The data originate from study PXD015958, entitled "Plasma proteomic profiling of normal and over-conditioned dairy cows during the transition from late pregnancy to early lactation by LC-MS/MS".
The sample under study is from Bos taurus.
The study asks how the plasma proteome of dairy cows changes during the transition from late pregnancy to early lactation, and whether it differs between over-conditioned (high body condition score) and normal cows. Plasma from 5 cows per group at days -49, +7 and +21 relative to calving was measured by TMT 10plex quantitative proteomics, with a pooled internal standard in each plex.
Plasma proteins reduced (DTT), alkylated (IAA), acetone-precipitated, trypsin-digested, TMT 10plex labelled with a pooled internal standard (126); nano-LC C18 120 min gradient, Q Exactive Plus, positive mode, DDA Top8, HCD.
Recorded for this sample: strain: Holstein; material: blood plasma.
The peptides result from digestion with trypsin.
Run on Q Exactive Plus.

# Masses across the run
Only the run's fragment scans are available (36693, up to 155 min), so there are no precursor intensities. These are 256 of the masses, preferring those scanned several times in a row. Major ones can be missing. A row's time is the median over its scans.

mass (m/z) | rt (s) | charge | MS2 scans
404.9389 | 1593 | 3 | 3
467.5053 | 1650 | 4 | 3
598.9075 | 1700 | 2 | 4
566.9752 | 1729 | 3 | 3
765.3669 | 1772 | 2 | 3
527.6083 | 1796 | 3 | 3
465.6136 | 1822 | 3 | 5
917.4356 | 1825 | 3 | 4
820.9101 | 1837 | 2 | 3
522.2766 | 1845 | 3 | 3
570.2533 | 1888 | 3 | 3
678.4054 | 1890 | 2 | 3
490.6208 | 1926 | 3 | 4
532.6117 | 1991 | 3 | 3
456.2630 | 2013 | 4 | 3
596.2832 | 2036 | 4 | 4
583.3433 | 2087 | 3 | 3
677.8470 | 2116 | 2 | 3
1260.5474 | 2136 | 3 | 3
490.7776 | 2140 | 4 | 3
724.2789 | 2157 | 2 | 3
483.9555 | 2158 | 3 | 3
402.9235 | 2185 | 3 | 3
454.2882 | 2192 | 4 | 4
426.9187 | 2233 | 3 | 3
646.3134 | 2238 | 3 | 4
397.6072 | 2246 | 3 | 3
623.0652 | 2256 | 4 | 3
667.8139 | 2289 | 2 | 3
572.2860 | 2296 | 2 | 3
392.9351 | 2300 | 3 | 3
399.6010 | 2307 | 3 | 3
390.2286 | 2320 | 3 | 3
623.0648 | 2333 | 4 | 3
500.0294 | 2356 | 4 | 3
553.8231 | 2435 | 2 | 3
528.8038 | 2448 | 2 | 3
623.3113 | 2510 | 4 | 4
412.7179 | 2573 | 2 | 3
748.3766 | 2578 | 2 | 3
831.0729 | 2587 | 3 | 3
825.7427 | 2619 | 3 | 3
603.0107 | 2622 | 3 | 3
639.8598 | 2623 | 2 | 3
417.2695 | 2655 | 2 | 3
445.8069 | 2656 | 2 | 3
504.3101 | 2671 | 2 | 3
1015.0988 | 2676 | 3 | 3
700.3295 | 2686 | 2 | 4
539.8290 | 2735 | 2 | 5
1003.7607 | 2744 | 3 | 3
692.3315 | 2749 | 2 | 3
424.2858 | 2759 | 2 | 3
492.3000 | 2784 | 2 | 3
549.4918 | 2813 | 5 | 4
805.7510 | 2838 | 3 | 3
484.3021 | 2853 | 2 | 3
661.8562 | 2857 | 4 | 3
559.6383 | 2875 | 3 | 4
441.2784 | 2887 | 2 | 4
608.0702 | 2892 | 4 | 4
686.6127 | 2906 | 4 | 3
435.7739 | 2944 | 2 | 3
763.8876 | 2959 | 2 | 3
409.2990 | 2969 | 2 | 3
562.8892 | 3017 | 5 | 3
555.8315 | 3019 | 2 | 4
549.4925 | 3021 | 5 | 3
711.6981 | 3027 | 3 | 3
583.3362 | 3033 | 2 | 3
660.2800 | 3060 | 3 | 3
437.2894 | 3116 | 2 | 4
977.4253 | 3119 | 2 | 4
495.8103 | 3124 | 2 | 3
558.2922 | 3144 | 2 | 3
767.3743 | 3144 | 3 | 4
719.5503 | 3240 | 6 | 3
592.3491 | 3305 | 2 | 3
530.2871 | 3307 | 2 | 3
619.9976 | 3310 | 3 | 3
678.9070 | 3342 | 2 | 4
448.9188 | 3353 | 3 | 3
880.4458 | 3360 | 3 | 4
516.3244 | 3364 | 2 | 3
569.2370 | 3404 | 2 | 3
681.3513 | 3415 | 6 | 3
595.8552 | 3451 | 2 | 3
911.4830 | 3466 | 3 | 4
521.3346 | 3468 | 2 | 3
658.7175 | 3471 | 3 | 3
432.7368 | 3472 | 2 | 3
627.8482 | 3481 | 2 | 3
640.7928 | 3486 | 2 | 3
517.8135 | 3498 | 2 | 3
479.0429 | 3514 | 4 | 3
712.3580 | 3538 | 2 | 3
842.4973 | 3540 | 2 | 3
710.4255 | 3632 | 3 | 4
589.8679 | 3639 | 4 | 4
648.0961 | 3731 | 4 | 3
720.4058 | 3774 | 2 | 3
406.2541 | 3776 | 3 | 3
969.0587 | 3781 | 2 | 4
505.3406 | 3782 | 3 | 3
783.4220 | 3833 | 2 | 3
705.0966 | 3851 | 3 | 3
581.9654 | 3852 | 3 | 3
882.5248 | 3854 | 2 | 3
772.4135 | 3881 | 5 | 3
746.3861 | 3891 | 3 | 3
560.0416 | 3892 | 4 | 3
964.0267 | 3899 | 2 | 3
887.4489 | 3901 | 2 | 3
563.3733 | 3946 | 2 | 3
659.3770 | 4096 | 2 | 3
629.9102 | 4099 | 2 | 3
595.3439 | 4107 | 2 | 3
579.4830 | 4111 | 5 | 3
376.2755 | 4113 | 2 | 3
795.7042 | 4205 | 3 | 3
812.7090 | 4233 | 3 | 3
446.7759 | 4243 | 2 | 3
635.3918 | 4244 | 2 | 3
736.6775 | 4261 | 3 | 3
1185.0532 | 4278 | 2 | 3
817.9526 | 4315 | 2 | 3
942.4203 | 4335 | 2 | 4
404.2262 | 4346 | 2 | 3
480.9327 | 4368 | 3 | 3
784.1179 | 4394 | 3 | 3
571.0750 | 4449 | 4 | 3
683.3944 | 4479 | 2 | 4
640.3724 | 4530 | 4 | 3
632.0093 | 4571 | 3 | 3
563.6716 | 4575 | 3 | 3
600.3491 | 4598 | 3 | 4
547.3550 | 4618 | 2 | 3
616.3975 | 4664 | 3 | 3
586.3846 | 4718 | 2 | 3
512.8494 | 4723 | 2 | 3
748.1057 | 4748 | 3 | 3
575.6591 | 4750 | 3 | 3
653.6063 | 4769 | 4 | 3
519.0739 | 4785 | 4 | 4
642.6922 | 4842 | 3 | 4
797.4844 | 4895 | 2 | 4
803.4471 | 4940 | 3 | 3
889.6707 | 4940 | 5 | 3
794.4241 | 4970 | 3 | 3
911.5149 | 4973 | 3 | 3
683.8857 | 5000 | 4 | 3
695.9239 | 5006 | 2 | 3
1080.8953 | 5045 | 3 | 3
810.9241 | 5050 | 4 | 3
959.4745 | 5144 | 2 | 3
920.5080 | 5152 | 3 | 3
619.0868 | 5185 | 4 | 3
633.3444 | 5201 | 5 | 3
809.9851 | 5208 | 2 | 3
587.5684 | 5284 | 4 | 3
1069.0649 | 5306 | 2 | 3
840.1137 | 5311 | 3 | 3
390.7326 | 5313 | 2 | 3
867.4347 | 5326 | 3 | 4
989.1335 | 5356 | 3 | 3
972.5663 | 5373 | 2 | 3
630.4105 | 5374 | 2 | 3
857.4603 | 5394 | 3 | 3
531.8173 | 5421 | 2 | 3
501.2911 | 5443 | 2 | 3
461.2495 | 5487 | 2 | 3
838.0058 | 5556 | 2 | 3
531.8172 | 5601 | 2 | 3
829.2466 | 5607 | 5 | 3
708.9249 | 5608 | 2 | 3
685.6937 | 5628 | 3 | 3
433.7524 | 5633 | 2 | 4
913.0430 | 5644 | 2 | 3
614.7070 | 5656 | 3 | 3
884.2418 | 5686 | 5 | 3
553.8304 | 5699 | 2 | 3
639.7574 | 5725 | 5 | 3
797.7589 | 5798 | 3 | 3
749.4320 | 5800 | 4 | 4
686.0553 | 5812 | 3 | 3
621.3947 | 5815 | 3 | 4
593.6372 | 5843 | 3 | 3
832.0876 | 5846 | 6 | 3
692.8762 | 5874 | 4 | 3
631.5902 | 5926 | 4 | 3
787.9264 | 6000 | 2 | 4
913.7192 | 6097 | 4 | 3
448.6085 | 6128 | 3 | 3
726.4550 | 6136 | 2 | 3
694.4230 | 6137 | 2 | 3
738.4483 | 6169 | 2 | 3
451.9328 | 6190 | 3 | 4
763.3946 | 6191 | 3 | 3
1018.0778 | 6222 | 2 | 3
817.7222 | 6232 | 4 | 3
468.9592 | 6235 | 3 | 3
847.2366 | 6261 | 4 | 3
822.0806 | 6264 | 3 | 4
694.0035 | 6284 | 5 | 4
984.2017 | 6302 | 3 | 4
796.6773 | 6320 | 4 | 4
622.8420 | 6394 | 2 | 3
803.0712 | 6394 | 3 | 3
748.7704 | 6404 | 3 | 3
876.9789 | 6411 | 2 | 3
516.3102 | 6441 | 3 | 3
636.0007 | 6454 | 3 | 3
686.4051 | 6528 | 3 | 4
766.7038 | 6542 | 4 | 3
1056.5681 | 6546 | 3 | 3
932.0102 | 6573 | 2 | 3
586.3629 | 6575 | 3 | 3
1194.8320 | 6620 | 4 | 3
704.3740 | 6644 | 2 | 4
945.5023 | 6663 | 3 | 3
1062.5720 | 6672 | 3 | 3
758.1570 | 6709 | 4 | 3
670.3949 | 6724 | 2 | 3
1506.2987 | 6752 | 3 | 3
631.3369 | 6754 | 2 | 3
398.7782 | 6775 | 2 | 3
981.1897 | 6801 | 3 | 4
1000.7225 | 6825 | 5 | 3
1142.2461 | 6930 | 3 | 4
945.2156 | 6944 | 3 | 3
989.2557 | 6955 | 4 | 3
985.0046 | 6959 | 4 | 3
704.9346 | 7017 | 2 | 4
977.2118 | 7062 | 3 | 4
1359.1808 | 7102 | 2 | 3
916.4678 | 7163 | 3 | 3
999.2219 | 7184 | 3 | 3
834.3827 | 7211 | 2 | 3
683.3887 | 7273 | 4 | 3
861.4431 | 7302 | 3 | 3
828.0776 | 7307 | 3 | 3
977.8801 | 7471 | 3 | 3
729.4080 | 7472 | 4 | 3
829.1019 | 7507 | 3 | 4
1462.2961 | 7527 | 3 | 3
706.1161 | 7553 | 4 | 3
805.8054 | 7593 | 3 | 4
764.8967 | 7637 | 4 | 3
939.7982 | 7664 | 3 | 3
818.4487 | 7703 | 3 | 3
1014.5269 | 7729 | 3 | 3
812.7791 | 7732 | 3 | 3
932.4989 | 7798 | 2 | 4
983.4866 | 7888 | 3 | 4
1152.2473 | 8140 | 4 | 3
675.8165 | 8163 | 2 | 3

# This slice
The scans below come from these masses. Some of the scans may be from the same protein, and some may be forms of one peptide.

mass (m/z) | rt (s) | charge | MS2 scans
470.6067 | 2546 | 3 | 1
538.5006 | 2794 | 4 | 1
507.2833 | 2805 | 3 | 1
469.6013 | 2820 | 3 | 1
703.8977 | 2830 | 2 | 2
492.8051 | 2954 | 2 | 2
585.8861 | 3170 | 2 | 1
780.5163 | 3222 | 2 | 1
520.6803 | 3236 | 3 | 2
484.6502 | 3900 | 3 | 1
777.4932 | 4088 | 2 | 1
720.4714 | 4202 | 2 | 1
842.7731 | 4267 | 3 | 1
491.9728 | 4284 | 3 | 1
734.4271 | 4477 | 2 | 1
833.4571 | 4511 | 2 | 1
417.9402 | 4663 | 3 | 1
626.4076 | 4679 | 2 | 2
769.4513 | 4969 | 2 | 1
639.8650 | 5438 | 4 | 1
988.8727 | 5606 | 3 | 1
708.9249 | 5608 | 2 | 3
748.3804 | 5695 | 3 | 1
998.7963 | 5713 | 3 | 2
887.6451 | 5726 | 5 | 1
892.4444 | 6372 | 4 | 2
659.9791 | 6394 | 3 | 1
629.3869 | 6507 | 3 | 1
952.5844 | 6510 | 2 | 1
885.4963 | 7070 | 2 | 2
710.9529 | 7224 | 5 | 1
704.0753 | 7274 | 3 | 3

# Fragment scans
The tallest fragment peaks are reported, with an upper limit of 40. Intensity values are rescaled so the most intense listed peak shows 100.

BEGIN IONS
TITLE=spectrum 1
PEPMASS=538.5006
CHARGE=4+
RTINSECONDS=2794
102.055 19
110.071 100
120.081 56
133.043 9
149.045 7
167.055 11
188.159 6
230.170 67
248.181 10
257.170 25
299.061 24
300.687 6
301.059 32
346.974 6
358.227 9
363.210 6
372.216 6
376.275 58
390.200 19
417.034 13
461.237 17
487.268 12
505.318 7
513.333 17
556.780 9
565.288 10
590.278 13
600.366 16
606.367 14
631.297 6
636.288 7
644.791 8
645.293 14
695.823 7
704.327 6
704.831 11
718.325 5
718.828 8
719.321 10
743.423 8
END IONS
Labelled peaks: 102.055 is imm E | 110.071 is imm H | 120.081 is imm F | 133.043 is imm C(cam) | 230.170 is tag ion | 363.210 is y4-H2O++ | 372.216 is y4++ | 376.275 is y1+ | 390.200 is b1+ | 461.237 is b2+ | 505.318 is y2+ | 590.278 is b3+ | 606.367 is y3+ | 719.321 is b4+ | 743.423 is y4+
Peptide call: [TMT6plex]-C[Carbamidomethyl]AEENC[Carbamidomethyl]FMHHTEK[TMT6plex] (prob. 99%)

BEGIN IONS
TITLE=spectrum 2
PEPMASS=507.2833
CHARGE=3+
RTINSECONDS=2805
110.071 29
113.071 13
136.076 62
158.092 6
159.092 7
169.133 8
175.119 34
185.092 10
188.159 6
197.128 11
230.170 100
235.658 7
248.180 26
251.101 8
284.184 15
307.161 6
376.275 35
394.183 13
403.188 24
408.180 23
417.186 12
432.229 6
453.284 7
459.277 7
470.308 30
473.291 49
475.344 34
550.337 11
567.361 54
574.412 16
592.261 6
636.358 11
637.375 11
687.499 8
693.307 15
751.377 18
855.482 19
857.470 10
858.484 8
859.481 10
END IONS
Labelled peaks: 136.076 is imm Y | 158.092 is y1-NH3+ | 175.119 is y1+ | 230.170 is tag ion | 235.658 is y4++ | 284.184 is y5++ | 453.284 is y4-NH3+ | 470.308 is y4+ | 473.291 is b2+ | 550.337 is y5-NH3+ | 567.361 is y5+ | 636.358 is b3+ | 751.377 is b4+
Peptide call: K[TMT6plex]DYDTTPPVVR (prob. 85%)

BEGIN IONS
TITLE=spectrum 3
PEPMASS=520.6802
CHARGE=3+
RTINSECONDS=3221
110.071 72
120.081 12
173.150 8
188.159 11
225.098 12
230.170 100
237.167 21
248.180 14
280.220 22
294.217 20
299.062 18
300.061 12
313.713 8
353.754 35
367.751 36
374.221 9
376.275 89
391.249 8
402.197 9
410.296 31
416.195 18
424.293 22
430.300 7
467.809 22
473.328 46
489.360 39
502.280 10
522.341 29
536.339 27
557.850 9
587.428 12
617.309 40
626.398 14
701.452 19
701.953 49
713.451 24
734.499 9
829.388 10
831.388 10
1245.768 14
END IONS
Labelled peaks: 110.071 is imm H | 120.081 is imm F | 225.098 is internal SH | 230.170 is tag ion | 294.217 is b1++ | 313.713 is y3++ | 367.751 is b2++ | 376.275 is y1+ | 424.293 is b3++ | 467.809 is b4++ | 489.360 is y2+ | 536.339 is b5++ | 587.428 is b1+ | 713.451 is y4+ | 734.499 is b2+
Peptide call: [TMT6plex]-K[TMT6plex]FISHIK[TMT6plex] (prob. 99%)

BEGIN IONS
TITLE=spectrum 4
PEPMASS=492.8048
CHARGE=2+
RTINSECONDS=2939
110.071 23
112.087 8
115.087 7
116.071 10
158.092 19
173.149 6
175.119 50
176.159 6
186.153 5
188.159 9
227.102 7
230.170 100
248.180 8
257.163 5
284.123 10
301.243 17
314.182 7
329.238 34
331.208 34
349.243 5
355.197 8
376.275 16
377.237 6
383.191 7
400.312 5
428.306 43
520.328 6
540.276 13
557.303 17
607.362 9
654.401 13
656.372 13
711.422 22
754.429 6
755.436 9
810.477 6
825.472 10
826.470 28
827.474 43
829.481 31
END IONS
Labelled peaks: 112.087 is imm R-NH3 | 158.092 is y1-NH3+ | 175.119 is y1+ | 227.102 is internal PE | 230.170 is tag ion | 257.163 is y2-NH3+ | 284.123 is internal PEG | 301.243 is a1+ | 314.182 is y3-NH3+ | 329.238 is b1+ | 331.208 is y3+ | 383.191 is internal VPEG | 400.312 is a2+ | 428.306 is b2+ | 540.276 is y5-NH3+ | 557.303 is y5+ | 654.401 is b4+ | 656.372 is y6+ | 711.422 is b5+
Peptide call: [TMT6plex]-VVPEGVR (prob. 99%)

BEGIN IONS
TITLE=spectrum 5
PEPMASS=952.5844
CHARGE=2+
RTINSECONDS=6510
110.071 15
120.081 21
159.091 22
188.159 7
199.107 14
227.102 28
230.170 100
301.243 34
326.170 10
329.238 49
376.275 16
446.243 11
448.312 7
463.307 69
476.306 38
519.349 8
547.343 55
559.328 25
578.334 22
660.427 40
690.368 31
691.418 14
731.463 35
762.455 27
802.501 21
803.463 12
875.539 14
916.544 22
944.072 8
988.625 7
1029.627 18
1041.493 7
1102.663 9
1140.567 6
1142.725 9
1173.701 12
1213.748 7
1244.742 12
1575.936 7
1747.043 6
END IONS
Labelled peaks: 120.081 is imm F | 230.170 is tag ion | 301.243 is a1+ | 329.238 is b1+ | 376.275 is y1+ | 448.312 is a2+ | 463.307 is y2+ | 476.306 is b2+ | 519.349 is a3+ | 547.343 is b3+ | 578.334 is y3+ | 660.427 is b4+ | 691.418 is y4+ | 731.463 is b5+ | 762.455 is y5+ | 802.501 is b6+ | 875.539 is y6+ | 916.544 is b7+ | 944.072 is precursor-NH3++ | 988.625 is y7+ | 1029.627 is b8+ | 1102.663 is y8+ | 1173.701 is y9+ | 1213.748 is b10+ | 1244.742 is y10+ | 1575.936 is y13+
Peptide call: [TMT6plex]-VFALAANLIAIDSK[TMT6plex] (prob. 99%)

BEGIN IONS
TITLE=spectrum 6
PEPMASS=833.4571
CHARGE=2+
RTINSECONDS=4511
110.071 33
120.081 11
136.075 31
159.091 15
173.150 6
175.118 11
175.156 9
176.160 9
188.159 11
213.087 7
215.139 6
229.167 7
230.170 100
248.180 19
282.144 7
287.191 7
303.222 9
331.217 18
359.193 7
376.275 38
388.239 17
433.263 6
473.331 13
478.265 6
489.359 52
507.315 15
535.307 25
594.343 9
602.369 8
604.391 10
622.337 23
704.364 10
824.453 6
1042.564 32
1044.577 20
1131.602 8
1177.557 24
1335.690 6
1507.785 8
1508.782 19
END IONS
Labelled peaks: 120.081 is imm F | 213.087 is internal PD | 230.170 is tag ion | 303.222 is a1+ | 331.217 is b1+ | 376.275 is y1+ | 388.239 is b2+ | 489.359 is y2+ | 507.315 is a3+ | 535.307 is b3+ | 594.343 is a4+ | 604.391 is y3+ | 622.337 is b4+ | 824.453 is precursor-H2O++ | 1044.577 is y7+ | 1131.602 is y8+ | 1177.557 is b9+ | 1335.690 is y10+
Peptide call: [TMT6plex]-TGFSPDVEDLK[TMT6plex] (prob. 99%)

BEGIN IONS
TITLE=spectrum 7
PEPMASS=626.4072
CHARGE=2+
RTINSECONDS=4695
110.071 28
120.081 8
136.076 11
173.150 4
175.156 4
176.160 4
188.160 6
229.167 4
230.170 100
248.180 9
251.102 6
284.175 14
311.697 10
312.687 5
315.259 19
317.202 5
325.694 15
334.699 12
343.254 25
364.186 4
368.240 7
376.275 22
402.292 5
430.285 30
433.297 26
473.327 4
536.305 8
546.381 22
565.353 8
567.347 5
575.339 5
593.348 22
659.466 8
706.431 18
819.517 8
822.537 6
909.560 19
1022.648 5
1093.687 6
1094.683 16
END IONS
Labelled peaks: 136.076 is imm Y | 230.170 is tag ion | 251.102 is internal SY | 315.259 is a1+ | 343.254 is b1+ | 364.186 is internal SYI | 376.275 is y1+ | 402.292 is a2+ | 430.285 is b2+ | 433.297 is y2+ | 546.381 is y3+ | 565.353 is a3+ | 575.339 is b3-H2O+ | 593.348 is b3+ | 659.466 is y4+ | 706.431 is b4+ | 819.517 is b5+ | 909.560 is y6+
Peptide call: [TMT6plex]-ISYIIGK[TMT6plex] (prob. 99%)

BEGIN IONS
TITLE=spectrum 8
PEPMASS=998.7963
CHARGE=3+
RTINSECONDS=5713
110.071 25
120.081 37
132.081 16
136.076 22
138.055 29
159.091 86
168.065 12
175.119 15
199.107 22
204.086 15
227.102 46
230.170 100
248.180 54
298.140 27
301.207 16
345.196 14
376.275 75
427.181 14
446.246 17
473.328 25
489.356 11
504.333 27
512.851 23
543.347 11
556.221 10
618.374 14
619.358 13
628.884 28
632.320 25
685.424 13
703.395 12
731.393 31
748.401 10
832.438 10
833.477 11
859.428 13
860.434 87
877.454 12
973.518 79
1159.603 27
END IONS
Labelled peaks: 159.091 is imm W | 199.107 is internal PE-CO | 227.102 is internal PE | 230.170 is tag ion | 298.140 is internal PEA | 345.196 is b1+ | 376.275 is y1+ | 427.181 is internal PEAE | 446.246 is b2+ | 504.333 is y2+ | 556.221 is internal PEAEE | 619.358 is y3+ | 632.320 is b3+ | 703.395 is a4+ | 731.393 is b4+ | 748.401 is y4+ | 832.438 is a5+ | 859.428 is y5-H2O+ | 860.434 is b5+ | 877.454 is y5+ | 973.518 is b6+ | 1159.603 is b7+
Peptide call: [TMT6plex]-DTWVELWPEAEEC[Carbamidomethyl]QDEEN[Deamidated]QK[TMT6plex] (prob. 95%)

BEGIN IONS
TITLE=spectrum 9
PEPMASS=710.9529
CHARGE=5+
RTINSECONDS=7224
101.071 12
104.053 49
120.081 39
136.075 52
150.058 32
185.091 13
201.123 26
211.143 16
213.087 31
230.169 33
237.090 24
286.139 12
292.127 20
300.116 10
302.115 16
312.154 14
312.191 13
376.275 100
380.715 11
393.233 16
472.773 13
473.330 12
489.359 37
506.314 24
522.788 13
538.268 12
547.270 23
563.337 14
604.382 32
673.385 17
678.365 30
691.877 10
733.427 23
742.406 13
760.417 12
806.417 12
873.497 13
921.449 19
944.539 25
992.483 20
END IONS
Relative to scan 6, this peptide measures about 1884.83 Da heavier. The peaks in common include scan 6's y1+, y2+ and y3+.
Labelled peaks: 101.071 is imm Q | 104.053 is imm M | 120.081 is imm F | 136.075 is imm Y | 185.091 is internal SP | 201.123 is internal SI | 213.087 is internal PD | 230.169 is tag ion | 286.139 is internal LGD | 292.127 is internal GFS | 300.116 is internal SPD | 312.154 is internal PDV | 376.275 is y1+ | 393.233 is b1+ | 489.359 is y2+ | 506.314 is b2+ | 522.788 is y7++ | 563.337 is b3+ | 604.382 is y3+ | 678.365 is b4+ | 733.427 is y4+ | 806.417 is b5+ | 921.449 is b6+ | 992.483 is b7+
Peptide call: [TMT6plex]-YLGDQDATMSILDISMMTGFSPDVEDLK[TMT6plex] (prob. 90%)

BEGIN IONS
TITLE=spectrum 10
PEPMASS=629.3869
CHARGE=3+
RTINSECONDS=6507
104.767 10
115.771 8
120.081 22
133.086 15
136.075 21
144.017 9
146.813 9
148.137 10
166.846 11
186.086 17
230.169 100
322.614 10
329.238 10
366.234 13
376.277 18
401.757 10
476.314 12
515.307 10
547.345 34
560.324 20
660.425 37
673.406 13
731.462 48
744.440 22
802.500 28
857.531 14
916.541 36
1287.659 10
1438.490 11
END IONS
Labelled peaks: 120.081 is imm F | 186.086 is internal AN | 230.169 is tag ion | 329.238 is b1+ | 376.277 is y1+ | 476.314 is b2+ | 547.345 is b3+ | 560.324 is y3+ | 660.425 is b4+ | 673.406 is y4+ | 731.462 is b5+ | 744.440 is y5+ | 802.500 is b6+ | 857.531 is y6+ | 916.541 is b7+
Peptide call: [TMT6plex]-VFALAANLIAIDS[Dehydrated]K[TMT6plex] (prob. 50%) or [TMT6plex]-VFALAANLIAID[Dehydrated]SK[TMT6plex] (prob. 40%)

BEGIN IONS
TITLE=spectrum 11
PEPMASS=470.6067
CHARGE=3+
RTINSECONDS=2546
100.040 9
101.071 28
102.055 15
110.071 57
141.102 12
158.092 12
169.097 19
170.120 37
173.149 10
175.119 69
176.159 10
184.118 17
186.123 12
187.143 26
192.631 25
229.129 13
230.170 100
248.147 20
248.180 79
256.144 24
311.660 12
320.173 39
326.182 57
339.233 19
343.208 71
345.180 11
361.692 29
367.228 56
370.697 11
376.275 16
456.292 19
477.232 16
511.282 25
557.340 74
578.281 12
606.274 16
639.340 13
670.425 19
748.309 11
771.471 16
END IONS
Labelled peaks: none
Peptide call: no reliable match

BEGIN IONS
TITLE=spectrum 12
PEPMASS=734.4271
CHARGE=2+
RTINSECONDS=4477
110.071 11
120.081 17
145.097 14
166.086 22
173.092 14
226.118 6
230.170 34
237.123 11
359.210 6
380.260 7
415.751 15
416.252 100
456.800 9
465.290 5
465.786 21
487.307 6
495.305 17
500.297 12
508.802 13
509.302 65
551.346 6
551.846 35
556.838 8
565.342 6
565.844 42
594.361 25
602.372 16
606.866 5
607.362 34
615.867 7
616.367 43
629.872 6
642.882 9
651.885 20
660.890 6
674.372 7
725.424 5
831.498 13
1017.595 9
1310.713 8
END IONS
Labelled peaks: 120.081 is imm F | 145.097 is internal TA-CO | 166.086 is y1+ | 173.092 is internal TA | 230.170 is tag ion | 237.123 is y2+ | 359.210 is b1+ | 465.786 is b4++ | 500.297 is b5-H2O++ | 509.302 is b5++ | 556.838 is b6-H2O++ | 565.844 is b6++ | 607.362 is b7-H2O++ | 616.367 is b7++ | 642.882 is b8-H2O++ | 651.885 is b8++ | 725.424 is precursor-H2O++ | 831.498 is b3+ | 1017.595 is b5+
Peptide call: [TMT6plex]-EK[TMT6plex]DVSLTAF (prob. 99%)

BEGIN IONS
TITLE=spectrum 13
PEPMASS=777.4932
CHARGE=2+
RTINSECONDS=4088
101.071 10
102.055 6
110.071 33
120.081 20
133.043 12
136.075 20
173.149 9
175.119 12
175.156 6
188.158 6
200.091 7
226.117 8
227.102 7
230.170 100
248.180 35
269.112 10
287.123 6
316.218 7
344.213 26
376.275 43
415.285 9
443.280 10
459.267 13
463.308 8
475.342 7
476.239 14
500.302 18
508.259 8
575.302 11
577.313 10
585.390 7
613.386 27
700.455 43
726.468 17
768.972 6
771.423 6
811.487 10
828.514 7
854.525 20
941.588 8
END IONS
Labelled peaks: 101.071 is imm Q | 226.117 is internal QP | 230.170 is tag ion | 316.218 is a1+ | 344.213 is b1+ | 376.275 is y1+ | 415.285 is a2+ | 443.280 is b2+ | 475.342 is y2+ | 500.302 is b3+ | 585.390 is y4-H2O+ | 613.386 is b4+ | 700.455 is y5+ | 726.468 is b5+ | 768.972 is precursor-NH3++ | 811.487 is y6-NH3+ | 828.514 is y6+ | 854.525 is b6+ | 941.588 is y7+
Peptide call: [TMT6plex]-NVGLIQPGAVK[TMT6plex] (prob. 99%)

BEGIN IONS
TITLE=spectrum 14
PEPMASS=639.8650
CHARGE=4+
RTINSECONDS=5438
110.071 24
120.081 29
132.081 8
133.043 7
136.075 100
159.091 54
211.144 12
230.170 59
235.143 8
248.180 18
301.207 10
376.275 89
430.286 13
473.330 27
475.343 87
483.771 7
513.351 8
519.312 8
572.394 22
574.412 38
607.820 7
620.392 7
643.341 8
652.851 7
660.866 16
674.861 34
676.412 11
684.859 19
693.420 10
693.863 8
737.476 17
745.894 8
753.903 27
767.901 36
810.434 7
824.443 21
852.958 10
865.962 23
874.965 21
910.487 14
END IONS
Labelled peaks: 120.081 is imm F | 136.075 is imm Y | 159.091 is imm W | 230.170 is tag ion | 301.207 is b1+ | 376.275 is y1+ | 475.343 is y2+ | 483.771 is b6++ | 519.312 is b3+ | 574.412 is y3+ | 674.861 is b10++ | 737.476 is y4+ | 767.901 is b11++ | 810.434 is b5+ | 824.443 is b12++ | 865.962 is b13-H2O++ | 874.965 is b13++ | 910.487 is b14++
Peptide call: [TMT6plex]-AAFQYRPPSTWLTAYVVK[TMT6plex] (prob. 99%)

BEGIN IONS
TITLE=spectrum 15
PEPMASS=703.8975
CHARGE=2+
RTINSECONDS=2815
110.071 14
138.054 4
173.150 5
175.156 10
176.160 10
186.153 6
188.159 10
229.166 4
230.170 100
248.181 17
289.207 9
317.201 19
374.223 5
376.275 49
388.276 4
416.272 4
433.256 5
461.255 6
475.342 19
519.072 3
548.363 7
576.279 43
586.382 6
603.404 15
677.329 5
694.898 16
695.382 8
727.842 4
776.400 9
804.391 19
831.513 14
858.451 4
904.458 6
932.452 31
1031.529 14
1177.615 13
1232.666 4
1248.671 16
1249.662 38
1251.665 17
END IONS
Labelled peaks: 230.170 is tag ion | 289.207 is a1+ | 317.201 is b1+ | 374.223 is b2+ | 376.275 is y1+ | 433.256 is a3+ | 461.255 is b3+ | 475.342 is y2+ | 576.279 is b4+ | 586.382 is y3-NH3+ | 603.404 is y3+ | 694.898 is precursor-H2O++ | 695.382 is precursor-NH3++ | 776.400 is a6+ | 804.391 is b6+ | 831.513 is y5+ | 904.458 is a7+ | 932.452 is b7+ | 1031.529 is b8+
Peptide call: [TMT6plex]-SGSDEVQVK[TMT6plex] (prob. 99%)

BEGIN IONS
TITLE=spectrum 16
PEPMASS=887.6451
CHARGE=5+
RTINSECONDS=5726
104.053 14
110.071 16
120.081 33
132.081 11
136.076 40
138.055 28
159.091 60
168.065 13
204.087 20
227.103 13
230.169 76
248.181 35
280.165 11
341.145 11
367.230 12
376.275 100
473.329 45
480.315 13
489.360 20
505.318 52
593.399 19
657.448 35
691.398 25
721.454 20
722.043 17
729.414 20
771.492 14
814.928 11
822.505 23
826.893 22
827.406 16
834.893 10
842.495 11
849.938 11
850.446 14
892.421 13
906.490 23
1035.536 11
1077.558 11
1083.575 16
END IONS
Labelled peaks: 104.053 is imm M | 110.071 is imm H | 136.076 is imm Y | 159.091 is imm W | 230.169 is tag ion | 367.230 is b1+ | 376.275 is y1+ | 480.315 is b2+ | 505.318 is y2+ | 593.399 is b3+ | 691.398 is y3+ | 721.454 is b4+ | 822.505 is b5+ | 1035.536 is y6+
Peptide call: [TMT6plex]-HLIQTPSGC[Carbamidomethyl]GEQNM[Oxidation]IGMTPTVIAVHYLDSTDQWEK[TMT6plex] via the M+3 peak (prob. 35%) or [TMT6plex]-HLIQTPSGC[Carbamidomethyl]GEQNMIGM[Oxidation]TPTVIAVHYLDSTDQWEK[TMT6plex] via the M+3 peak (prob. 25%) or [TMT6plex]-HLIQTPSGC[Carbamidomethyl]GEQNMIGMTPTVIAVH[Oxidation]YLDSTDQWEK[TMT6plex] via the M+3 peak (prob. 10%) or [TMT6plex]-HLIQTPSGC[Carbamidomethyl]GEQN[Deamidated]M[Oxidation]IGMTPTVIAVHYLDSTDQWEK[TMT6plex] via the M+2 peak (prob. 5%)

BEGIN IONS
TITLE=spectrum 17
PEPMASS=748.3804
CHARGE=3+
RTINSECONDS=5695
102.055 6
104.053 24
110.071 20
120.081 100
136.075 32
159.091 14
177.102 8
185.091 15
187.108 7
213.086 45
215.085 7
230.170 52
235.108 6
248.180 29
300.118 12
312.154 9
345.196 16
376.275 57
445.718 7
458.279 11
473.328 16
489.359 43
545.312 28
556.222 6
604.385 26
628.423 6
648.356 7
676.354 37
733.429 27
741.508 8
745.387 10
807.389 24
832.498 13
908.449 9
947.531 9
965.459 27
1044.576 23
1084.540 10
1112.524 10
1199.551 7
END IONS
Against scan 6, this peptide measures about 577.22 Da heavier. Shared peaks include that scan's y1+, y2+, y3+ and y7+. Moved by the same mass: scan 6's b1+ to 908.449 (b6+ here), b2+ to 965.459 (b7+ here), b3+ to 1112.524 (b8+ here), b4+ to 1199.551 (b9+ here).
Labelled peaks: 102.055 is imm E | 104.053 is imm M | 120.081 is imm F | 185.091 is internal SP | 213.086 is internal PD | 230.170 is tag ion | 235.108 is internal FS | 300.118 is internal SPD | 312.154 is internal PDV | 345.196 is b1+ | 376.275 is y1+ | 458.279 is b2+ | 489.359 is y2+ | 545.312 is b3+ | 556.222 is internal PDVED | 604.385 is y3+ | 648.356 is a4+ | 676.354 is b4+ | 733.429 is y4+ | 807.389 is b5+ | 832.498 is y5+ | 908.449 is b6+ | 947.531 is y6+ | 965.459 is b7+ | 1044.576 is y7+ | 1084.540 is a8+ | 1112.524 is b8+ | 1199.551 is b9+
Peptide call: [TMT6plex]-DISMMTGFSPDVEDLK[TMT6plex] (prob. 99%)

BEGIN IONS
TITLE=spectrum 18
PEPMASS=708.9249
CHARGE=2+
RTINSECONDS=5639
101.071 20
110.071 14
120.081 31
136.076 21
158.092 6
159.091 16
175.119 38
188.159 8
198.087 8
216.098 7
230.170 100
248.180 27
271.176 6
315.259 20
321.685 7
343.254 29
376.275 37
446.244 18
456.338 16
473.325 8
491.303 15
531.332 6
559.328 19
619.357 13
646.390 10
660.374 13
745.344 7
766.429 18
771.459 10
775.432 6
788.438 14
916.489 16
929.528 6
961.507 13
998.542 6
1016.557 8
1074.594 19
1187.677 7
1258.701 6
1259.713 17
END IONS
Labelled peaks: 158.092 is y1-NH3+ | 159.091 is imm W | 175.119 is y1+ | 230.170 is tag ion | 271.176 is y2-NH3+ | 315.259 is a1+ | 343.254 is b1+ | 456.338 is b2+ | 646.390 is y6+ | 771.459 is b4+ | 775.432 is y7+ | 929.528 is b6+ | 961.507 is y8+ | 998.542 is b7-H2O+ | 1016.557 is b7+ | 1074.594 is y9+
Peptide call: [TMT6plex]-ILWESASLLR (prob. 99%)

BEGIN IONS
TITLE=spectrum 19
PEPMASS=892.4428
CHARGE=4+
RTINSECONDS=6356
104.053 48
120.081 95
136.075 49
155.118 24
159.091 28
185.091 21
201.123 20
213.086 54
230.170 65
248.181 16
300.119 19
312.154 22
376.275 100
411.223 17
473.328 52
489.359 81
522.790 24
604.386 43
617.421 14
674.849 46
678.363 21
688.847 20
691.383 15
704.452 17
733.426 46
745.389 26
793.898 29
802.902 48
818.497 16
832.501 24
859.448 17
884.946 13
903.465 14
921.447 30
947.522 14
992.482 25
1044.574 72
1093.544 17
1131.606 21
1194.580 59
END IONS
Labelled peaks: 104.053 is imm M | 120.081 is imm F | 136.075 is imm Y | 185.091 is internal SP | 201.123 is internal SI | 213.086 is internal PD | 230.170 is tag ion | 300.119 is internal SPD | 312.154 is internal PDV | 376.275 is y1+ | 489.359 is y2+ | 522.790 is y7++ | 604.386 is y3+ | 678.363 is b4+ | 733.426 is y4+ | 832.501 is y5+ | 921.447 is b6+ | 947.522 is y6+ | 992.482 is b7+ | 1044.574 is y7+ | 1093.544 is b8+ | 1131.606 is y8+
Peptide call: [TMT6plex]-YLGDQDATM[Oxidation]SILDISMMTGFSPDVEDLK[TMT6plex] (prob. 35%) or [TMT6plex]-YLGDQDATMSILDISMM[Oxidation]TGFSPDVEDLK[TMT6plex] (prob. 25%) or [TMT6plex]-YLGDQDATMSILDISM[Oxidation]MTGFSPDVEDLK[TMT6plex] (prob. 25%)

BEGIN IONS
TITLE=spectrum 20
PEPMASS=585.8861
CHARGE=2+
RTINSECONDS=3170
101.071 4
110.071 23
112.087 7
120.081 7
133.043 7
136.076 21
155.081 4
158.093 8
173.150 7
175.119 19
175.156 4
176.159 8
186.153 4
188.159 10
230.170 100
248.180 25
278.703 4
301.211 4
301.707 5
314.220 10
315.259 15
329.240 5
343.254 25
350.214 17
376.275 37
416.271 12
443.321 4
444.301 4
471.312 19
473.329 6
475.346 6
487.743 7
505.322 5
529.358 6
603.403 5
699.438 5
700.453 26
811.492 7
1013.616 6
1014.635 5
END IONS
Against scan 13, the neutral mass is about 383.21 Da lighter. Shared peaks include that scan's y1+, y2+ and y5+. Shifted by that mass: that scan's b5+ to 343.254 (b1+ here), b6+ to 471.312 (b2+ here).
Labelled peaks: 101.071 is imm Q | 230.170 is tag ion | 315.259 is a1+ | 343.254 is b1+ | 376.275 is y1+ | 443.321 is a2+ | 471.312 is b2+ | 475.346 is y2+ | 529.358 is y3-NH3+ | 603.403 is y4+ | 700.453 is y5+ | 811.492 is y6-NH3+
Peptide call: [TMT6plex]-IQPGAVK[TMT6plex] (prob. 99%)

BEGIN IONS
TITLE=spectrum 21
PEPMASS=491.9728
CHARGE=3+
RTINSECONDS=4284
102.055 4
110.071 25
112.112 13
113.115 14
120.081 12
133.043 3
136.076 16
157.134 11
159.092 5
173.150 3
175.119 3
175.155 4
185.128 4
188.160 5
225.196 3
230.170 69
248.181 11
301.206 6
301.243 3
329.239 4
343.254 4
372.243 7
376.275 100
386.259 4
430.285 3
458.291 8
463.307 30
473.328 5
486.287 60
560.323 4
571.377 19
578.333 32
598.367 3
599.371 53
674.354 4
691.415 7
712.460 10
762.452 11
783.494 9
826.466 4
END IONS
Relative to scan 5, the neutral mass is about 430.26 Da lighter. The peaks in common include scan 5's y1+, y2+, y3+, y4+ and y5+. Moved by the same mass: scan 5's b5+ to 301.206 (b1+ here), b6+ to 372.243 (b2+ here), b7+ to 486.287 (b3+ here), b8+ to 599.371 (b4+ here), b10+ to 783.494 (b6+ here).
Labelled peaks: 157.134 is internal IA-CO | 185.128 is internal IA | 230.170 is tag ion | 301.206 is b1+ | 372.243 is b2+ | 376.275 is y1+ | 458.291 is a3+ | 463.307 is y2+ | 486.287 is b3+ | 560.323 is y3-H2O+ | 571.377 is a4+ | 578.333 is y3+ | 599.371 is b4+ | 691.415 is y4+ | 712.460 is b5+ | 762.452 is y5+ | 783.494 is b6+
Peptide call: [TMT6plex]-AANLIAIDSK[TMT6plex] (prob. 99%)

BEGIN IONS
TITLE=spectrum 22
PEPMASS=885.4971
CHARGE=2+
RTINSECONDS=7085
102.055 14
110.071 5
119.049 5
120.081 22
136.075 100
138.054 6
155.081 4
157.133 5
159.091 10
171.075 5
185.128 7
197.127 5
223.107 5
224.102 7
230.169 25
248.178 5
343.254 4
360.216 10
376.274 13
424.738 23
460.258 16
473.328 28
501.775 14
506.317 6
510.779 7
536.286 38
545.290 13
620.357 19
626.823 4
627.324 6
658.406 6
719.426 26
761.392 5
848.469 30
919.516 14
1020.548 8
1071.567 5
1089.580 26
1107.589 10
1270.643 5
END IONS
Labelled peaks: 102.055 is imm E | 136.075 is imm Y | 185.128 is y2-H2O+ | 230.169 is tag ion | 343.254 is b1+ | 506.317 is b2+ | 620.357 is b3+ | 719.426 is b4+ | 848.469 is b5+ | 919.516 is b6+ | 1020.548 is b7+ | 1089.580 is b8-H2O+ | 1107.589 is b8+ | 1270.643 is b9+
Peptide call: [TMT6plex]-LYNVEATSYALLAL (prob. 99%)

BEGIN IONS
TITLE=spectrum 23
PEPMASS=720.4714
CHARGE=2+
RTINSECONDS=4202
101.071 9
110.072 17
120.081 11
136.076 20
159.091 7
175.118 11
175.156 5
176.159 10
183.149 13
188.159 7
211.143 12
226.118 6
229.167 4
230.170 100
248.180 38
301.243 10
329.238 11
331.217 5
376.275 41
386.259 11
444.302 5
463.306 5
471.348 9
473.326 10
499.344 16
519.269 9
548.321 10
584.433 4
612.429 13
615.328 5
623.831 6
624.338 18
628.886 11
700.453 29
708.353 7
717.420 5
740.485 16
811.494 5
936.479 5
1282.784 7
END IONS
Relative to scan 13, this peptide measures about 114.04 Da lighter. Shared peaks include that scan's y1+ and y5+. Moved by the same mass: scan 13's b2+ to 329.238 (b1+ here), b3+ to 386.259 (b2+ here), b4+ to 499.344 (b3+ here), b5+ to 612.429 (b4+ here), b6+ to 740.485 (b5+ here).
Labelled peaks: 101.071 is imm Q | 226.118 is internal PGA | 230.170 is tag ion | 301.243 is a1+ | 329.238 is b1+ | 376.275 is y1+ | 386.259 is b2+ | 471.348 is a3+ | 499.344 is b3+ | 584.433 is a4+ | 612.429 is b4+ | 700.453 is y5+ | 740.485 is b5+ | 811.494 is y6-NH3+
Peptide call: [TMT6plex]-VGLIQPGAVK[TMT6plex] (prob. 99%)

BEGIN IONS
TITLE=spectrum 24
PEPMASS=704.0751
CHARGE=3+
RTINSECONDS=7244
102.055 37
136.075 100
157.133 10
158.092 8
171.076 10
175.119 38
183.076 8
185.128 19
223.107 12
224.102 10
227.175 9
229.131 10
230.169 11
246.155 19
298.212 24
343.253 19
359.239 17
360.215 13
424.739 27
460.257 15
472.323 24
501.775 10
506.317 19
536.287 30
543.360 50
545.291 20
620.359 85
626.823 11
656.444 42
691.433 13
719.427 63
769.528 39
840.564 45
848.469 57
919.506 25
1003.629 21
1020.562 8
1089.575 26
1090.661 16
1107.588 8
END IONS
Relative to scan 22, this peptide measures about 340.22 Da heavier. The peaks in common include that scan's b1+, b2+, b3+, b4+, b5+, b6+, b7+ and b8+.
Labelled peaks: 102.055 is imm E | 136.075 is imm Y | 157.133 is internal AL-CO | 158.092 is y1-NH3+ | 175.119 is y1+ | 185.128 is internal AL | 227.175 is internal LL | 229.131 is y2-NH3+ | 230.169 is tag ion | 246.155 is y2+ | 298.212 is internal ALL | 343.253 is b1+ | 359.239 is y3+ | 472.323 is y4+ | 506.317 is b2+ | 543.360 is y5+ | 620.359 is b3+ | 656.444 is y6+ | 691.433 is a4+ | 719.427 is b4+ | 769.528 is y7+ | 840.564 is y8+ | 848.469 is b5+ | 919.506 is b6+ | 1003.629 is y9+ | 1020.562 is b7+ | 1089.575 is b8-H2O+ | 1090.661 is y10+ | 1107.588 is b8+
Peptide call: [TMT6plex]-LYNVEATSYALLALLAR (prob. 99%)

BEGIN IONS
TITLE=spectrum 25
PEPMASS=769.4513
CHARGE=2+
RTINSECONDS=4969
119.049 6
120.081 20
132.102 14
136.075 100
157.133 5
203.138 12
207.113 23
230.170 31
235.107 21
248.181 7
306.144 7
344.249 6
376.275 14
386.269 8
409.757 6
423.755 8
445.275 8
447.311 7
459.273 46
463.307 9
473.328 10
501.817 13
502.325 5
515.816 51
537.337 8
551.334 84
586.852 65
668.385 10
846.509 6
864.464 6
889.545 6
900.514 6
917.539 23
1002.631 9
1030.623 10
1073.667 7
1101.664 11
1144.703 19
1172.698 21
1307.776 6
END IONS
Labelled peaks: 132.102 is y1+ | 136.075 is imm Y | 203.138 is y2+ | 207.113 is internal AY-CO | 230.170 is tag ion | 235.107 is internal AY | 306.144 is internal AAY | 386.269 is b1+ | 459.273 is b6++ | 515.816 is b7++ | 551.334 is b8++ | 586.852 is b9++ | 668.385 is b10++ | 846.509 is b5+ | 889.545 is a6+ | 900.514 is b6-NH3+ | 917.539 is b6+ | 1002.631 is a7+ | 1030.623 is b7+ | 1073.667 is a8+ | 1101.664 is b8+ | 1144.703 is a9+ | 1172.698 is b9+
Peptide call: [TMT6plex]-RPYTVAIAAYAL (prob. 99%)

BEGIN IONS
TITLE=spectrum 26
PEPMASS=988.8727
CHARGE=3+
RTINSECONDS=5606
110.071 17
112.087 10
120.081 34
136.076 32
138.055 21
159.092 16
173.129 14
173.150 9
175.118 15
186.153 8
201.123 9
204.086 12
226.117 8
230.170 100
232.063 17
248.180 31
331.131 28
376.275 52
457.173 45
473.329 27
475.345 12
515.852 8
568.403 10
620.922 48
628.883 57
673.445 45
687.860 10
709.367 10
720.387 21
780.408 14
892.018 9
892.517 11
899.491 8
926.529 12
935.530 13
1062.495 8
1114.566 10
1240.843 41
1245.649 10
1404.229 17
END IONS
Against scan 14, this peptide measures about 408.17 Da heavier. Shared peaks include that scan's y1+ and y2+. Shifted by that mass, divided by the ion's charge: scan 14's b1+ to 709.367 (b5+ here), b6++ to 687.860 (b10++ here), b14++ to 1114.566 (b18++ here).
Labelled peaks: 112.087 is imm R-NH3 | 120.081 is imm F | 136.076 is imm Y | 159.092 is imm W | 230.170 is tag ion | 376.275 is y1+ | 475.345 is y2+ | 687.860 is b10++ | 709.367 is b5+ | 780.408 is b6+ | 892.517 is y6-NH3+ | 1114.566 is b18++ | 1245.649 is b20++
Peptide call: [TMT6plex]-SSAYAAFQYRPPSTWLTAYVVK[TMT6plex] (prob. 90%)

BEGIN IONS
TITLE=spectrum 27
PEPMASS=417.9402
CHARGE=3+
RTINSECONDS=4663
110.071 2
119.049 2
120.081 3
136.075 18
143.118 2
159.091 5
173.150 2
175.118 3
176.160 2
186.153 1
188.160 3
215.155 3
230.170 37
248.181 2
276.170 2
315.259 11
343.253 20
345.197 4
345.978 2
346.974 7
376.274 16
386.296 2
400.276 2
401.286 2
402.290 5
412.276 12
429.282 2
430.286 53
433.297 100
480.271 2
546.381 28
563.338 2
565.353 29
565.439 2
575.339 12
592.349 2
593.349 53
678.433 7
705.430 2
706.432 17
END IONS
Same neutral mass as scan 7, at another charge. Recurring here: scan 7's b1+, b2+, b3+, b4+, y1+, y2+ and y3+.
Labelled peaks: 136.075 is imm Y | 230.170 is tag ion | 315.259 is a1+ | 343.253 is b1+ | 376.274 is y1+ | 402.290 is a2+ | 412.276 is b2-H2O+ | 430.286 is b2+ | 433.297 is y2+ | 546.381 is y3+ | 565.353 is a3+ | 575.339 is b3-H2O+ | 593.349 is b3+ | 678.433 is a4+ | 706.432 is b4+
Peptide call: [TMT6plex]-ISYIIGK[TMT6plex] (prob. 99%)

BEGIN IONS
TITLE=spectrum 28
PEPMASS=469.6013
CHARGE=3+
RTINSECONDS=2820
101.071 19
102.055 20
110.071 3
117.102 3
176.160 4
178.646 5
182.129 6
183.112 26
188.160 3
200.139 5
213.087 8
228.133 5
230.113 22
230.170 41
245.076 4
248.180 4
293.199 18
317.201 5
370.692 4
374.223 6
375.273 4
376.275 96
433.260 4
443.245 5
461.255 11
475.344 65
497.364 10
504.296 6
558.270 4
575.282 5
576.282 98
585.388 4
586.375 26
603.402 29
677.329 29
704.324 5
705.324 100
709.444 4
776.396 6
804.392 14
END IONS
Same neutral mass as scan 15, at another charge and at about the same time. The peaks in common include that scan's b1+, b2+, b3+, b4+, b6+, y1+, y2+ and y3+.
Labelled peaks: 101.071 is imm Q | 102.055 is imm E | 200.139 is internal VQ-CO | 228.133 is internal VQ | 230.170 is tag ion | 245.076 is internal DE | 317.201 is b1+ | 374.223 is b2+ | 376.275 is y1+ | 433.260 is a3+ | 443.245 is b3-H2O+ | 461.255 is b3+ | 475.344 is y2+ | 558.270 is b4-H2O+ | 576.282 is b4+ | 585.388 is y3-H2O+ | 586.375 is y3-NH3+ | 603.402 is y3+ | 677.329 is a5+ | 705.324 is b5+ | 776.396 is a6+ | 804.392 is b6+
Peptide call: [TMT6plex]-SGSDEVQVK[TMT6plex] (prob. 99%)

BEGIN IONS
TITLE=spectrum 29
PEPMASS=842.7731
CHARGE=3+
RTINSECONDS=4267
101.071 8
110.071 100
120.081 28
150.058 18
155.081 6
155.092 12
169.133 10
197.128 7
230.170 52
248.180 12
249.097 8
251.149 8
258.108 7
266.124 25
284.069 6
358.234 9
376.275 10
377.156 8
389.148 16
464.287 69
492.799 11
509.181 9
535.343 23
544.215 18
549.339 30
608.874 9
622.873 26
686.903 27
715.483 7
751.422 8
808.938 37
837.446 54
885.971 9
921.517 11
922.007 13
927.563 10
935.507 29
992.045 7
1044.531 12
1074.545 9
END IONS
Labelled peaks: 101.071 is imm Q | 110.071 is imm H | 120.081 is imm F | 150.058 is y1+ | 155.081 is internal GP | 169.133 is internal PV-CO | 197.128 is internal PV | 230.170 is tag ion | 251.149 is internal IH | 258.108 is internal QE | 266.124 is internal HQ | 389.148 is y3-H2O+ | 464.287 is b4++ | 492.799 is b5++ | 544.215 is y4+ | 549.339 is b6++ | 622.873 is b7++ | 686.903 is b8++ | 715.483 is b2+ | 751.422 is b9++ | 808.938 is b10++ | 837.446 is b11++ | 885.971 is b12++ | 927.563 is b4+ | 935.507 is b13++ | 992.045 is b14++
Peptide call: [TMT6plex]-QK[TMT6plex]PDGIFQEDGPVIHQEM (prob. 99%)

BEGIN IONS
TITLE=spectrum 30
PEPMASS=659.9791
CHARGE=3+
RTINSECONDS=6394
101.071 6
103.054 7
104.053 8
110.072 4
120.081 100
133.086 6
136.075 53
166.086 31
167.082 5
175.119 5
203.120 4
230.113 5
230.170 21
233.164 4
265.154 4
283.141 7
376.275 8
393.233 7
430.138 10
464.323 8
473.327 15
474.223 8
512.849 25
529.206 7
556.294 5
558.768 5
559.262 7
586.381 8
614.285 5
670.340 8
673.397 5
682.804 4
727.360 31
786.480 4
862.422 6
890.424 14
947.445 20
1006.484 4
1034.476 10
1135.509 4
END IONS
Labelled peaks: 101.071 is imm Q | 104.053 is imm M | 120.081 is imm F | 136.075 is imm Y | 166.086 is y1+ | 230.113 is internal TQ | 230.170 is tag ion | 265.154 is y2+ | 393.233 is b1+ | 556.294 is b2+ | 670.340 is b4+ | 727.360 is b5+ | 890.424 is b6+ | 947.445 is b7+ | 1006.484 is a8+ | 1034.476 is b8+
Peptide call: [TMT6plex]-YYGGGYGSTQATFMVF (prob. 99%)

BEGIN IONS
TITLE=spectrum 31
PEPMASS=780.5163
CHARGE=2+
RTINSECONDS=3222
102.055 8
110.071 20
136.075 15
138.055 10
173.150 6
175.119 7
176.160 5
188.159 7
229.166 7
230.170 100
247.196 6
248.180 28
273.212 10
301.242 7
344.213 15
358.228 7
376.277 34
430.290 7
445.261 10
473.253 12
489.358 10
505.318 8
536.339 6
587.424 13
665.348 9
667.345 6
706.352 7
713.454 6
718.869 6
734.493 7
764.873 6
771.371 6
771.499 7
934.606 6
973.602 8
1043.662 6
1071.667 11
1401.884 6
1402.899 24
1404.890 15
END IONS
Same neutral mass as scan 3, at another charge and at about the same time. Recurring here: scan 3's b1+, b2+, b5++, y1+, y2+ and y4+.
Labelled peaks: 110.071 is imm H | 230.170 is tag ion | 376.277 is y1+ | 489.358 is y2+ | 536.339 is b5++ | 587.424 is b1+ | 713.454 is y4+ | 734.493 is b2+ | 934.606 is b4+ | 973.602 is y6+ | 1071.667 is b5+
Peptide call: [TMT6plex]-K[TMT6plex]FISHIK[TMT6plex] (prob. 99%)

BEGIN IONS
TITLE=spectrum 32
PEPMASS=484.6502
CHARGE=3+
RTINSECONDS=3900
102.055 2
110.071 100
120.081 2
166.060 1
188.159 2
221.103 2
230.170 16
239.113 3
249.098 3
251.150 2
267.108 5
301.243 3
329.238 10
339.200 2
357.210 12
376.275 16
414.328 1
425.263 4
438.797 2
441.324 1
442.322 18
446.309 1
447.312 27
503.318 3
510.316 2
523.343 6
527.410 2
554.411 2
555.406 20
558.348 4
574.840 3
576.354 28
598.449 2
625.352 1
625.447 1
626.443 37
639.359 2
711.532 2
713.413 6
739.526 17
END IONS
Labelled peaks: 102.055 is imm E | 110.071 is imm H | 230.170 is tag ion | 239.113 is internal HE-CO | 249.098 is internal HE-H2O | 251.150 is internal LH | 267.108 is internal HE | 301.243 is a1+ | 329.238 is b1+ | 357.210 is y4++ | 376.275 is y1+ | 414.328 is a2+ | 438.797 is b6++ | 442.322 is b2+ | 447.312 is y2+ | 503.318 is b7++ | 527.410 is a3+ | 555.406 is b3+ | 558.348 is y3-H2O+ | 576.354 is y3+ | 598.449 is a4+ | 626.443 is b4+ | 711.532 is a5+ | 713.413 is y4+ | 739.526 is b5+
Peptide call: [TMT6plex]-VLIALHEAK[TMT6plex] (prob. 99%)

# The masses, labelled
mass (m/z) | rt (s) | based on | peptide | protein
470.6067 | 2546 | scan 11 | no label | -
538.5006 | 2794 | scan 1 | [TMT6plex]-C[Carbamidomethyl]AEENC[Carbamidomethyl]FMHHTEK[TMT6plex] | C3
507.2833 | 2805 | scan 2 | K[TMT6plex]DYDTTPPVVR | C3
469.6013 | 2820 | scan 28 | [TMT6plex]-SGSDEVQVK[TMT6plex] | C3
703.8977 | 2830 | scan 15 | [TMT6plex]-SGSDEVQVK[TMT6plex] | C3
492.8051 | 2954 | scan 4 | [TMT6plex]-VVPEGVR | C3
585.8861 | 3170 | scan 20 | [TMT6plex]-IQPGAVK[TMT6plex] | C3
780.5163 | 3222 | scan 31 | [TMT6plex]-K[TMT6plex]FISHIK[TMT6plex] | C3
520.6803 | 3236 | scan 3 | [TMT6plex]-K[TMT6plex]FISHIK[TMT6plex] | C3
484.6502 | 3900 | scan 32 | [TMT6plex]-VLIALHEAK[TMT6plex] | C3
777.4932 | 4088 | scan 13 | [TMT6plex]-NVGLIQPGAVK[TMT6plex] | C3
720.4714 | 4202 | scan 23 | [TMT6plex]-VGLIQPGAVK[TMT6plex] | C3
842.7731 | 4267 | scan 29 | [TMT6plex]-QK[TMT6plex]PDGIFQEDGPVIHQEM | C3
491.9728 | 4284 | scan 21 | [TMT6plex]-AANLIAIDSK[TMT6plex] | C3
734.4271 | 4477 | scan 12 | [TMT6plex]-EK[TMT6plex]DVSLTAF | C3
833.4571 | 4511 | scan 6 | [TMT6plex]-TGFSPDVEDLK[TMT6plex] | C3
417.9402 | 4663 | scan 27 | [TMT6plex]-ISYIIGK[TMT6plex] | C3
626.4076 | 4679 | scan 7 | [TMT6plex]-ISYIIGK[TMT6plex] | C3
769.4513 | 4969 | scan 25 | [TMT6plex]-RPYTVAIAAYAL | C3
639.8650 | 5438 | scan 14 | [TMT6plex]-AAFQYRPPSTWLTAYVVK[TMT6plex] | C3
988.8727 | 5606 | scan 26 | [TMT6plex]-SSAYAAFQYRPPSTWLTAYVVK[TMT6plex] | C3
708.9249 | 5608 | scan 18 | [TMT6plex]-ILWESASLLR | C3
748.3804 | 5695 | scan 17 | [TMT6plex]-DISMMTGFSPDVEDLK[TMT6plex] | C3
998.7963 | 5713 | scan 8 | [TMT6plex]-DTWVELWPEAEEC[Carbamidomethyl]QDEEN[Deamidated]QK[TMT6plex] | C3
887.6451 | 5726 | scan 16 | [TMT6plex]-HLIQTPSGC[Carbamidomethyl]GEQNM[Oxidation]IGMTPTVIAVHYLDSTDQWEK[TMT6plex] via the M+3 peak (only a guess) | C3, if the peptide is right
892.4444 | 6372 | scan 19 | [TMT6plex]-YLGDQDATM[Oxidation]SILDISMMTGFSPDVEDLK[TMT6plex] (site uncertain) | C3
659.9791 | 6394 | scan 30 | [TMT6plex]-YYGGGYGSTQATFMVF | C3
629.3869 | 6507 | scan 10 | [TMT6plex]-VFALAANLIAIDS[Dehydrated]K[TMT6plex] (site uncertain) | C3
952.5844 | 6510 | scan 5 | [TMT6plex]-VFALAANLIAIDSK[TMT6plex] | C3
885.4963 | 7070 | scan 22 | [TMT6plex]-LYNVEATSYALLAL | C3
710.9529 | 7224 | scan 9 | [TMT6plex]-YLGDQDATMSILDISMMTGFSPDVEDLK[TMT6plex] | C3
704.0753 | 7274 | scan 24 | [TMT6plex]-LYNVEATSYALLALLAR | C3

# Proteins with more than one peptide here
- Scans 1, 2, 3, 4, 5, 6, 7, 8, 9, 10, 12, 13, 14, 15, 17, 18, 19, 20, 21, 22, 23, 24, 25, 26, 27, 28, 29, 30, 31 and 32: 25 peptides of Complement C3 (C3, Q2UVX4). These scans cover residues 930-936, 1062-1097, 1111-1128, 1137-1154, 1184-1195, 1226-1253, 1260-1275, 1310-1319, 1391-1418, 1466-1476, 1511-1523, 1569-1577, 1581-1587 and 1616-1642 of its 1661 residues. Scan 16 may belong here too.